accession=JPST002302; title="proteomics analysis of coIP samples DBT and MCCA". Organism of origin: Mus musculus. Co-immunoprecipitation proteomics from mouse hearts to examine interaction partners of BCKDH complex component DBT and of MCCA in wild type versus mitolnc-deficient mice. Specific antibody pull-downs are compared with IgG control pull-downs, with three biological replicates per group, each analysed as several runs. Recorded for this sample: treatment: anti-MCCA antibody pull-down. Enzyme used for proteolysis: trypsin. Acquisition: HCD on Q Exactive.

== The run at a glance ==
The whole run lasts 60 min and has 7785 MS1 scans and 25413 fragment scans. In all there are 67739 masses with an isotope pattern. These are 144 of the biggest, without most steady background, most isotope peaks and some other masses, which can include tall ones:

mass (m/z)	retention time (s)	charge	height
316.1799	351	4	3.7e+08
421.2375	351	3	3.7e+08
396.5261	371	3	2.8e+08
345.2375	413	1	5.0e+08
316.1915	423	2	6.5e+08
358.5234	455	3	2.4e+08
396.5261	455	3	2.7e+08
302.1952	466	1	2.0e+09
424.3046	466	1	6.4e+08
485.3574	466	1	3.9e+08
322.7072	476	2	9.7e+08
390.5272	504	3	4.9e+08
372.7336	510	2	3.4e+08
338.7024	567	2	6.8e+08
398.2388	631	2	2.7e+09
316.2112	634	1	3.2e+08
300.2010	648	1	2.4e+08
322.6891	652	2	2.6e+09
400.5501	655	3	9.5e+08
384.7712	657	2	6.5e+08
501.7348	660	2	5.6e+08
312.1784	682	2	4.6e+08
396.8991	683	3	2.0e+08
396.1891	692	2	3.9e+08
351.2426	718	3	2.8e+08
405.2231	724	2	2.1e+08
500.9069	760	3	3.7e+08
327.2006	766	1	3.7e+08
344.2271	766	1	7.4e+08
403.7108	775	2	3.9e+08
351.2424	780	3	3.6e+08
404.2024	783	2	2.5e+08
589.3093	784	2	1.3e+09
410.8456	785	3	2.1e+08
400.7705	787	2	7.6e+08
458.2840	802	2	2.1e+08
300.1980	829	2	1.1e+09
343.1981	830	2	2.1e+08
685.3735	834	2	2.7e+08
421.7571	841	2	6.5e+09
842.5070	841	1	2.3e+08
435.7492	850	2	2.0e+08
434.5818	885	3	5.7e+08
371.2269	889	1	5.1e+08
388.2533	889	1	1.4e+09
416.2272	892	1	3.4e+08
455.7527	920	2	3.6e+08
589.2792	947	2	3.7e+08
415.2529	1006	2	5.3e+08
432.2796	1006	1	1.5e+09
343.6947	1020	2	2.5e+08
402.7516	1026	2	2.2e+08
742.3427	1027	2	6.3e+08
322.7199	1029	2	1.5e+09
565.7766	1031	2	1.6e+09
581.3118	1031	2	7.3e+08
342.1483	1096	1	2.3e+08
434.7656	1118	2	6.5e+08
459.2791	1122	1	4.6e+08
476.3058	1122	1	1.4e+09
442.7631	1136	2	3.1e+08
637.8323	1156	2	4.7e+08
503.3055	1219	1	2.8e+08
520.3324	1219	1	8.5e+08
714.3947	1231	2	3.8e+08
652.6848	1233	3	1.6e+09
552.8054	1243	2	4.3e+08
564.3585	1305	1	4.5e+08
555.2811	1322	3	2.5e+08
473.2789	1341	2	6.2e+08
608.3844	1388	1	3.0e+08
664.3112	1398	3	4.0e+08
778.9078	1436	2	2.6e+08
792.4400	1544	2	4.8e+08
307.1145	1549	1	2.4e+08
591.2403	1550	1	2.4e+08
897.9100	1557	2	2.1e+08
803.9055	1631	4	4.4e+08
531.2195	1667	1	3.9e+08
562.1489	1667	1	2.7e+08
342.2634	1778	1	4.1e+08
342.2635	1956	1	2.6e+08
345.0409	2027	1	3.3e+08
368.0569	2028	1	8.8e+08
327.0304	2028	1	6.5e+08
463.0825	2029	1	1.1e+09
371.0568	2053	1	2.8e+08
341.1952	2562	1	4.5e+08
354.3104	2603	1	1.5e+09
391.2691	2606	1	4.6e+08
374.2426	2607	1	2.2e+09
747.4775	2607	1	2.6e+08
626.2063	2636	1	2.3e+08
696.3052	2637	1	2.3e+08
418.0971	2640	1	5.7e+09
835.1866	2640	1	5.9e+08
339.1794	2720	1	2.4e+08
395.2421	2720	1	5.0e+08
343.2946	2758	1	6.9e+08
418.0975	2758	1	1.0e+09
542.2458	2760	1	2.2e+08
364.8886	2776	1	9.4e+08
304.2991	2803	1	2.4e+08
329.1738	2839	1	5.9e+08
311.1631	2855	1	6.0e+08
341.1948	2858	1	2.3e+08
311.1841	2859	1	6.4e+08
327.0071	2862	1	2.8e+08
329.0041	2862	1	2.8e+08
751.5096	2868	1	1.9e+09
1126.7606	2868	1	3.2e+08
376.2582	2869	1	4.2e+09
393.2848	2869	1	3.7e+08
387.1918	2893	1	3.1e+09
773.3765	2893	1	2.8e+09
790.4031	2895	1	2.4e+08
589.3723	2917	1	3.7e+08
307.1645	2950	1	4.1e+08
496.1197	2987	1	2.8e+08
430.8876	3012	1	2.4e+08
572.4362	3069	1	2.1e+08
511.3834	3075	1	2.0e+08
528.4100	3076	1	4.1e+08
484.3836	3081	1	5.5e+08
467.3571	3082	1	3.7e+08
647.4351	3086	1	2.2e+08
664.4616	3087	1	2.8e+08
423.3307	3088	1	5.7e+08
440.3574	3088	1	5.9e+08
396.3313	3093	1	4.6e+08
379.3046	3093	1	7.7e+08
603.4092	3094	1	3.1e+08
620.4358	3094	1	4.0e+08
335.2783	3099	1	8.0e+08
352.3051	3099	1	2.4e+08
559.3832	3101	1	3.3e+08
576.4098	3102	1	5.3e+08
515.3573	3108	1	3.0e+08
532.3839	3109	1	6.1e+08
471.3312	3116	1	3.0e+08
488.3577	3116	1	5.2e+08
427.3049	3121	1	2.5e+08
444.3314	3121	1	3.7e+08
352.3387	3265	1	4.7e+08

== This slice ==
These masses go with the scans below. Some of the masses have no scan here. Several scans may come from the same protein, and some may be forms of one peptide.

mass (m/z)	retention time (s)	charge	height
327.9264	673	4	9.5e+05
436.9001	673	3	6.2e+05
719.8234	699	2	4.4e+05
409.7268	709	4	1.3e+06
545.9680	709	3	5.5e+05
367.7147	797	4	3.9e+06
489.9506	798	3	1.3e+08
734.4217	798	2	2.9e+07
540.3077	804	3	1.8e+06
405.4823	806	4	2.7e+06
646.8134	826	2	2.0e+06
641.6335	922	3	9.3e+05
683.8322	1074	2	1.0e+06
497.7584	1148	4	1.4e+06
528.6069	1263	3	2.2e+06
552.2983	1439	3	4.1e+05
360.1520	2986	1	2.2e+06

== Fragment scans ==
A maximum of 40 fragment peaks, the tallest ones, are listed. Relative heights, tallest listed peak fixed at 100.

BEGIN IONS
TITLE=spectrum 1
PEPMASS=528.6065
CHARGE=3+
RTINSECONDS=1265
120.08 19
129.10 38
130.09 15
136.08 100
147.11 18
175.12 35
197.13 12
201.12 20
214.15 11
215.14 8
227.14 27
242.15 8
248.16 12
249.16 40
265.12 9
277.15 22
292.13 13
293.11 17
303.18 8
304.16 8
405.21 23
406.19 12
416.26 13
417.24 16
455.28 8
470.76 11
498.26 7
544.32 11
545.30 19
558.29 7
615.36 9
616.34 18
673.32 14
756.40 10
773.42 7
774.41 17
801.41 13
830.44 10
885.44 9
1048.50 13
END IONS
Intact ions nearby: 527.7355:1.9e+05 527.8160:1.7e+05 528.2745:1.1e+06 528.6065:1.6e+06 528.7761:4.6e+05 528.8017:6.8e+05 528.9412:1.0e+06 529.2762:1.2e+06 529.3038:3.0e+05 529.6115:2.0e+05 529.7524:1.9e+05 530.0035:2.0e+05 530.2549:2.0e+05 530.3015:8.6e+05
Assignments: 136.08 [imm Y], 175.12 [y1], 214.15 [int. QI-CO], 242.15 [int. QI], 249.16 [a2], 265.12 [int. YE-CO], 277.15 [b2], 292.13 [int. YQ], 293.11 [int. YE], 304.16 [y2], 405.21 [b3], 406.19 [int. IYE], 417.24 [y3], 545.30 [y4], 616.34 [y5], 756.40 [y7-H2O], 774.41 [y7], 885.44 [y8-H2O], 1048.50 [y9-H2O]
Proposed peptide: IYQIYEGTAQIQ(+0.98)R
Posterior probability: 50%
Not ruled out: IYQIYEGTAQ(+0.98)IQR - 45%
Localization is not certain.
Protein: Medium-chain specific acyl-CoA dehydrogenase, mitochondrial (Acadm, P45952)

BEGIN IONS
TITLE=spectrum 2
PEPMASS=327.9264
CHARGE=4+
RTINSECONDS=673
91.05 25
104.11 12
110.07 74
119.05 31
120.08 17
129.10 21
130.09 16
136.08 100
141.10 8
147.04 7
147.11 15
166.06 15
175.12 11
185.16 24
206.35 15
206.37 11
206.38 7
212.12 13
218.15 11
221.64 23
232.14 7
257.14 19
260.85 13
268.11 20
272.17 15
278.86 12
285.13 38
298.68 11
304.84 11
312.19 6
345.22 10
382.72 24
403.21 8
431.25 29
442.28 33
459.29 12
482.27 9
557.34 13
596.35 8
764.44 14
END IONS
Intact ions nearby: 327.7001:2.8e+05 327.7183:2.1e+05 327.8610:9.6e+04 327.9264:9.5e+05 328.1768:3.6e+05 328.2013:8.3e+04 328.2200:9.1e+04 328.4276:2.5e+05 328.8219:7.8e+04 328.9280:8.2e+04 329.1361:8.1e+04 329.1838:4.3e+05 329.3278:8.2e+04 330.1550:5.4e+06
Assignments: 110.07 [imm H], 120.08 [imm F], 129.10 [y1-H2O], 130.09 [y1-NH3], 136.08 [imm Y], 147.11 [y1], 218.15 [y2], 257.14 [int. FH-CO], 285.13 [int. FH], 298.68 [y5(2+)], 382.72 [y7(2+)], 403.21 [int. HPPA], 431.25 [y8(2+)], 459.29 [y4], 596.35 [y5], 764.44 [y7]
Proposed peptide: YFHPPAHLQAK
Posterior probability: 99%
Protein: Muscleblind-like protein 1 (Mbnl1, Q9JKP5) (or a close relative)

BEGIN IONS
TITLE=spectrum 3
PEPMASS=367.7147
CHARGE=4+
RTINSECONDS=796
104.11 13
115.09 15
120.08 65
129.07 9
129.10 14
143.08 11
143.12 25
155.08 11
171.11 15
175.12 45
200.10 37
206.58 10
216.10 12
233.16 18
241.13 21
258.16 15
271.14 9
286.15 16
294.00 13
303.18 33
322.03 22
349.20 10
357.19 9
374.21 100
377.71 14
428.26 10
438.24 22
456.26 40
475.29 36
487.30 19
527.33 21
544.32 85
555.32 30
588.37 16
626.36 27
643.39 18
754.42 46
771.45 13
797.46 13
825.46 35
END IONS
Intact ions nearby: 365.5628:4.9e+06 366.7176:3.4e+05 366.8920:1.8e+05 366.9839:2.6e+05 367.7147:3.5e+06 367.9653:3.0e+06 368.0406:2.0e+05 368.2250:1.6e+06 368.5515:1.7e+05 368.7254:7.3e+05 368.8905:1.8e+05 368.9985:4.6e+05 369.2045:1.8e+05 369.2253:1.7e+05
Assignments: 115.09 [int. AA-CO], 129.07 [int. AG], 143.08 [int. AA], 143.12 [int. VA-CO], 171.11 [int. VA], 175.12 [y1], 200.10 [int. AQ], 241.13 [b2-NH3], 258.16 [b2], 271.14 [int. AAGA], 286.15 [y2-NH3], 303.18 [y2], 349.20 [b7(2+)], 357.19 [y3-NH3], 374.21 [y3], 377.71 [b8(2+)], 428.26 [a4], 438.24 [b4-H2O], 456.26 [b4], 487.30 [y4], 527.33 [a5], 544.32 [y5], 555.32 [b5], 626.36 [b6], 643.39 [y6], 754.42 [b8], 771.45 [y8], 797.46 [a9], 825.46 [b9]
Proposed peptide: TRPTVAAGAVGLAQR
Posterior probability: 99%
Protein: Medium-chain specific acyl-CoA dehydrogenase, mitochondrial (Acadm, P45952)

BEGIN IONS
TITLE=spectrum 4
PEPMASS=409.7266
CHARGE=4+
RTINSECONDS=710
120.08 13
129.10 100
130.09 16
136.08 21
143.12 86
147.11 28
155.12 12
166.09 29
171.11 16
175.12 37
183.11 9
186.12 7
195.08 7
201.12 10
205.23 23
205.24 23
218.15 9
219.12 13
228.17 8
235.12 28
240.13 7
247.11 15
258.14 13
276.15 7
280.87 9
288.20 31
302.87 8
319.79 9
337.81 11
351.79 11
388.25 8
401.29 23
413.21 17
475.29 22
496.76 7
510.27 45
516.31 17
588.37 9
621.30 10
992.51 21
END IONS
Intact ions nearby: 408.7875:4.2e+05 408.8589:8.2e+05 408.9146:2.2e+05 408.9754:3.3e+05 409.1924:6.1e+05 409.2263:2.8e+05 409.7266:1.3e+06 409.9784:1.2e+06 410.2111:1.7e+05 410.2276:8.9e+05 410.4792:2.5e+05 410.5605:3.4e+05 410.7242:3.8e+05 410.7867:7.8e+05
Assignments: 129.10 [y1-H2O], 130.09 [y1-NH3], 143.12 [a2], 147.11 [y1], 171.11 [b2], 258.14 [y2-H2O], 276.15 [y2], 413.21 [y3], 496.76 [y9(2+)], 510.27 [y4], 621.30 [y5-NH3], 992.51 [y9]
Proposed peptide: GLVM(+15.99)VKPGSIQPHQ(+0.98)K
Posterior probability: 90%
Protein: Elongation factor Tu, mitochondrial (Tufm, Q8BFR5)

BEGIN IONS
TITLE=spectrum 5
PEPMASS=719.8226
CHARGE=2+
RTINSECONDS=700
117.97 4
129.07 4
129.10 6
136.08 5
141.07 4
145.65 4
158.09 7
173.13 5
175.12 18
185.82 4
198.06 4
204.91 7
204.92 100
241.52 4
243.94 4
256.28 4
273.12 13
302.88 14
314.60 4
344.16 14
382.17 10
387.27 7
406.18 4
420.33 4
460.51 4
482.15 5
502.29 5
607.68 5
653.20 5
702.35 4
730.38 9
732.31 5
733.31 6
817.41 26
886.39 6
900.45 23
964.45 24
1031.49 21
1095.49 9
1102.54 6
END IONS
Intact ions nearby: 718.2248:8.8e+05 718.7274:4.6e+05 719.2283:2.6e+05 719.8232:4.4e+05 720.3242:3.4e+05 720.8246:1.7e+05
Assignments: 141.07 [b2-H2O], 158.09 [y1-NH3], 175.12 [y1], 273.12 [b3], 344.16 [b4], 387.27 [y3], 502.29 [y4], 730.38 [y6], 817.41 [y7], 900.45 [y8-CH4SO], 964.45 [y8], 1031.49 [y9-CH4SO], 1095.49 [y9]
Proposed peptide: ASNAMM(+15.99)SNNDLVR
Posterior probability: 98%
Protein: Tropomodulin-1 (Tmod1, P49813)

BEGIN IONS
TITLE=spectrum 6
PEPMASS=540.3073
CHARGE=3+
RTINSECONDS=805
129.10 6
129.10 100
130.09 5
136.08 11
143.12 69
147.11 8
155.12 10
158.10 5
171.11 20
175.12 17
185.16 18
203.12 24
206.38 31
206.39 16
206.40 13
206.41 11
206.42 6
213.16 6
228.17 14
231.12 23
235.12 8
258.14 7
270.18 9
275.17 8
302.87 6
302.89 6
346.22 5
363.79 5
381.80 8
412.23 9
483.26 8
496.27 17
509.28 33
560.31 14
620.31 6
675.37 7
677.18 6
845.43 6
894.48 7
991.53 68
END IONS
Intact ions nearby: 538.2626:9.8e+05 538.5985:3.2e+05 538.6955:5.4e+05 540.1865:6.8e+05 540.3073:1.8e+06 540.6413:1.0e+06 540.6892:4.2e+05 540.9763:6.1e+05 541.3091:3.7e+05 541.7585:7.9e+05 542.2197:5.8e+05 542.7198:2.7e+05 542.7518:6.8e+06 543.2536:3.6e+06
Assignments: 129.10 [y1-H2O], 130.09 [y1-NH3], 143.12 [a2], 147.11 [y1], 171.11 [b2], 185.16 [int. LV-CO], 203.12 [int. VM-CO], 213.16 [int. LV], 228.17 [int. VK], 231.12 [int. VM], 235.12 [int. PH], 258.14 [y2-NH3], 270.18 [b3], 275.17 [y2], 412.23 [y3], 483.26 [int. PGSIQ], 496.27 [y9(2+)], 509.28 [y4], 560.31 [y10(2+)], 620.31 [y5-NH3], 675.37 [y12(2+)], 894.48 [y8], 991.53 [y9]
Proposed peptide: GLVMVKPGSIQPHQK
Posterior probability: 99%
Protein: Elongation factor Tu, mitochondrial (Tufm, Q8BFR5)

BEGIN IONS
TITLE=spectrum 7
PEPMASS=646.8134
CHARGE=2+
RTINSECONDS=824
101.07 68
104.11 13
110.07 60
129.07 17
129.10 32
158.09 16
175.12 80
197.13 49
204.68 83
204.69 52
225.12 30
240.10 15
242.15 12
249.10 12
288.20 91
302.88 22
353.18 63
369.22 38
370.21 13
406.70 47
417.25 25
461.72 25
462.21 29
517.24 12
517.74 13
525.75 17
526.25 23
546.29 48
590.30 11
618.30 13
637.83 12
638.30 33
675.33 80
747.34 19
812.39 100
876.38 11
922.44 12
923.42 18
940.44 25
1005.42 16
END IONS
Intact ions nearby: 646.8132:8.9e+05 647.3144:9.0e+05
Assignments: 101.07 [imm Q], 110.07 [imm H], 158.09 [y1-NH3], 175.12 [y1], 197.13 [a2], 225.12 [b2], 242.15 [int. LQ], 288.20 [y2], 353.18 [b3], 370.21 [int. LQQ], 406.70 [y6(2+)], 417.25 [y3], 461.72 [y7-H2O(2+)], 462.21 [y7-NH3(2+)], 525.75 [y8-H2O(2+)], 526.25 [y8-NH3(2+)], 546.29 [y4], 590.30 [a5], 618.30 [b5], 638.30 [parent-NH3(2+)], 675.33 [y5], 747.34 [b6], 812.39 [y6], 876.38 [b7], 922.44 [y7-H2O], 923.42 [y7-NH3], 940.44 [y7], 1005.42 [b8]
Proposed peptide: (-17.03)-QLQQHEEELR
Posterior probability: 99%
Protein: Small ribosomal subunit protein mS31 (Mrps31, Q61733)

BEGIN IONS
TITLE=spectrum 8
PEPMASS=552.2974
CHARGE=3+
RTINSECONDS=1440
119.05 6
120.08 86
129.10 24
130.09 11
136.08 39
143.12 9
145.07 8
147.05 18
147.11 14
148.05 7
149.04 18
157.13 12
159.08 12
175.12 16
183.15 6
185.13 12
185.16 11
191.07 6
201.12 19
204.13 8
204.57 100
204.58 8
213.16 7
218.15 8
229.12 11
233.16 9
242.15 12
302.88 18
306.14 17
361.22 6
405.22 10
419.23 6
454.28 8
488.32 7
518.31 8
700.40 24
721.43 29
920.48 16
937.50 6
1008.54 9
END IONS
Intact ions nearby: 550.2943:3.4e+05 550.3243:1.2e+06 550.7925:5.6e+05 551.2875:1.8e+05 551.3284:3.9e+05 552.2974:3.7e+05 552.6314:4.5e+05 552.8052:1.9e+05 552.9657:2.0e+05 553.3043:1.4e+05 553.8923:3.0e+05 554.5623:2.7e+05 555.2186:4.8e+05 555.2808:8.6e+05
Assignments: 120.08 [imm F], 129.10 [y1-H2O], 130.09 [y1-NH3], 147.11 [y1], 159.08 [b2], 204.13 [y2], 306.14 [b3], 361.22 [y7(2+)], 405.22 [int. PGIH], 419.23 [b4], 454.28 [y4], 518.31 [int. PGIHI], 721.43 [y7], 920.48 [y9-NH3], 937.50 [y9], 1008.54 [y10]
Proposed peptide: TGFIVEADTPGIHIGK
Posterior probability: 99%
Protein: Medium-chain specific acyl-CoA dehydrogenase, mitochondrial (Acadm, P45952)

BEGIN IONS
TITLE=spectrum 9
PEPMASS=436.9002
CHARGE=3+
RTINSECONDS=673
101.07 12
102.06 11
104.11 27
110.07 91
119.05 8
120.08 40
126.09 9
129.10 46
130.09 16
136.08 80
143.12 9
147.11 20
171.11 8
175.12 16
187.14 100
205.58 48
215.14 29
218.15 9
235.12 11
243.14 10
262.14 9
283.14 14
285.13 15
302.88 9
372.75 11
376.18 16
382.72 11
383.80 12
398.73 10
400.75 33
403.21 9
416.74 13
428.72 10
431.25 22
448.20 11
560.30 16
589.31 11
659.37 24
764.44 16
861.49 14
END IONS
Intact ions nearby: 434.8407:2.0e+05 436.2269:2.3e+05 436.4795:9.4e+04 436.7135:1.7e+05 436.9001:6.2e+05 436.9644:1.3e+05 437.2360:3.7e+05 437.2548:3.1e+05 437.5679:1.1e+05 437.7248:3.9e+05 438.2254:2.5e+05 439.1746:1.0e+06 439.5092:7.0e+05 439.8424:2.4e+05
The same neutral mass as scan 2, at another charge and at about the same time. Shared peaks include that scan's y1, y2, y7, y7(2+) and y8(2+).
Assignments: 101.07 [imm Q], 110.07 [imm H], 120.08 [imm F], 129.10 [y1-H2O], 130.09 [y1-NH3], 136.08 [imm Y], 147.11 [y1], 218.15 [y2], 283.14 [a2], 382.72 [y7(2+)], 403.21 [int. HPPA], 431.25 [y8(2+)], 448.20 [b3], 764.44 [y7], 861.49 [y8]
Proposed peptide: YFHPPAHLQAK
Posterior probability: 90%
Protein: Muscleblind-like protein 1 (Mbnl1, Q9JKP5) (or a close relative)

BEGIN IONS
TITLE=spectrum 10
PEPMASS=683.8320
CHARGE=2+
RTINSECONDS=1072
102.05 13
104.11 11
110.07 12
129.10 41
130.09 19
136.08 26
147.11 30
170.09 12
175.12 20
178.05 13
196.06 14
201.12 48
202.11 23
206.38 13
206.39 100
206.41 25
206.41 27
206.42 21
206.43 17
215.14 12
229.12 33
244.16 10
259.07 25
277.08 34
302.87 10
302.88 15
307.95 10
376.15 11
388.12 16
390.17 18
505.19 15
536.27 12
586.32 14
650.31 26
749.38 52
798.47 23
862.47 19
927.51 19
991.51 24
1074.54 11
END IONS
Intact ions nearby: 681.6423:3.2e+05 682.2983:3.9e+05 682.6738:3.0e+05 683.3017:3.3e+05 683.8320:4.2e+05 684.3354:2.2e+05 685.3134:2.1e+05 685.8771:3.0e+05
Assignments: 102.05 [imm E], 129.10 [y1-H2O], 130.09 [y1-NH3], 147.11 [y1], 201.12 [a2], 229.12 [b2], 376.15 [b3], 390.17 [int. M(+15.99)EI], 505.19 [b4], 536.27 [y4], 586.32 [y5-CH4SO], 650.31 [y5], 749.38 [y6], 798.47 [y7-CH4SO], 862.47 [y7], 927.51 [y8-CH4SO], 991.51 [y8], 1074.54 [y9-CH4SO]
Proposed peptide: VEM(+15.99)EIVNM(+15.99)LEK
Posterior probability: 99%
Protein: Tropomodulin-1 (Tmod1, P49813)

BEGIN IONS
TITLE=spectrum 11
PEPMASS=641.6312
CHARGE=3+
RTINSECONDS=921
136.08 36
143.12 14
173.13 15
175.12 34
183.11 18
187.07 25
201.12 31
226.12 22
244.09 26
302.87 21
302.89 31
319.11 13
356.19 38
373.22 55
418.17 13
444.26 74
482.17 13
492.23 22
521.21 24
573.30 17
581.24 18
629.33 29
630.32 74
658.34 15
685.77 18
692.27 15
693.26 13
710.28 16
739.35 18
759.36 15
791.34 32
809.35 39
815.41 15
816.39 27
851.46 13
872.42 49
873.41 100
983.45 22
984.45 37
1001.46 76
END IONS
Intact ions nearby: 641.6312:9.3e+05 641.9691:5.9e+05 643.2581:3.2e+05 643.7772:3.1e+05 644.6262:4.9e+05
Assignments: 136.08 [imm Y], 175.12 [y1], 187.07 [int. GE], 201.12 [a2], 244.09 [int. GGE], 319.11 [int. M(+15.99)GN], 356.19 [y3-NH3], 373.22 [y3], 444.26 [y4], 482.17 [int. YM(+15.99)GN], 492.23 [y10-H2O(2+)], 521.21 [b4-H2O], 573.30 [y5], 630.32 [y6], 692.27 [b6-H2O], 693.26 [b6-NH3], 710.28 [b6], 759.36 [y7], 791.34 [b7-H2O], 809.35 [b7], 816.39 [y8], 873.41 [y9], 983.45 [y10-H2O], 984.45 [y10-NH3], 1001.46 [y10]
Proposed peptide: EVYM(+15.99)GNVIQGGEGQ(+0.98)APTR
Posterior probability: 99%
Protein: Acetyl-CoA acetyltransferase, mitochondrial (Acat1, Q8QZT1)

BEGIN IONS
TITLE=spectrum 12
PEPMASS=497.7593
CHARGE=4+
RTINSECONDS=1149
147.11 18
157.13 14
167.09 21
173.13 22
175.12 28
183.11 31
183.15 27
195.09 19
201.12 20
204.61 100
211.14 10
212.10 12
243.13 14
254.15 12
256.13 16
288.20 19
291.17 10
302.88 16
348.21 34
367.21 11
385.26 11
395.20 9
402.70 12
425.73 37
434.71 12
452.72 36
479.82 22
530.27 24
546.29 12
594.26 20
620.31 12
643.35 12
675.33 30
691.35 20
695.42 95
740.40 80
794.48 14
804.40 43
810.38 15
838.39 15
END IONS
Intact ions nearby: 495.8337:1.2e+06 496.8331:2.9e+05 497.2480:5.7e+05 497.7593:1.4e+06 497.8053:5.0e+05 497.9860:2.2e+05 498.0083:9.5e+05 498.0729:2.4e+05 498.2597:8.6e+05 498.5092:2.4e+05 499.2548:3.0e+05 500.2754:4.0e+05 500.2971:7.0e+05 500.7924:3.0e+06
Assignments: 175.12 [y1], 256.13 [b2], 402.70 [y8(2+)], 530.27 [y6-CH4SO], 594.26 [y6], 620.31 [b6], 643.35 [y7-CH4SO], 691.35 [b7], 740.40 [y8-CH4SO], 804.40 [y8]
Proposed peptide: (+42.01)-VNIHGGAVSLGHPIGM(+15.99)SGAR
Posterior probability: 40%
Not ruled out: none of these - 60%
Protein: Acetyl-CoA acetyltransferase, mitochondrial (Acat1, Q8QZT1), if the peptide is right

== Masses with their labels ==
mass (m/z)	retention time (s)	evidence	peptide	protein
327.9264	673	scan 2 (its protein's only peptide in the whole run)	YFHPPAHLQAK	Mbnl1 (or a close relative) (rests on one peptide)
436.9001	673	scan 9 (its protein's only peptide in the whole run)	YFHPPAHLQAK	Mbnl1 (or a close relative) (rests on one peptide)
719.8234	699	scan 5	ASNAMM(+15.99)SNNDLVR	Tmod1
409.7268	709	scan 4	GLVM(+15.99)VKPGSIQPHQ(+0.98)K	Tufm
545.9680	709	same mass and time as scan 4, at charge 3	GLVM(+15.99)VKPGSIQPHQ(+0.98)K	Tufm
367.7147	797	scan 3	TRPTVAAGAVGLAQR	Acadm
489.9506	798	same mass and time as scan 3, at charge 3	TRPTVAAGAVGLAQR	Acadm
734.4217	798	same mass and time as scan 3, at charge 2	TRPTVAAGAVGLAQR	Acadm
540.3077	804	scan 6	GLVMVKPGSIQPHQK	Tufm
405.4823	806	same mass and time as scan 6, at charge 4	GLVMVKPGSIQPHQK	Tufm
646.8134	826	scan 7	(-17.03)-QLQQHEEELR	Mrps31
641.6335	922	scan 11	EVYM(+15.99)GNVIQGGEGQ(+0.98)APTR	Acat1
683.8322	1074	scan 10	VEM(+15.99)EIVNM(+15.99)LEK	Tmod1
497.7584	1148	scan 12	(+42.01)-VNIHGGAVSLGHPIGM(+15.99)SGAR (only a guess)	Acat1, if the peptide is right
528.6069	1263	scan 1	IYQIYEGTAQIQ(+0.98)R (site uncertain)	Acadm
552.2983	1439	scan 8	TGFIVEADTPGIHIGK	Acadm
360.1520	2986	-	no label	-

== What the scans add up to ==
- Scans 1, 3 and 8: 3 peptides of Medium-chain specific acyl-CoA dehydrogenase, mitochondrial (Acadm, P45952). These scans cover residues 220-235, 280-294 and 396-408 of its 421 residues.
- Scans 5 and 10: 2 peptides of Tropomodulin-1 (Tmod1, P49813). These scans cover residues 298-308 and 328-340 of its 359 residues.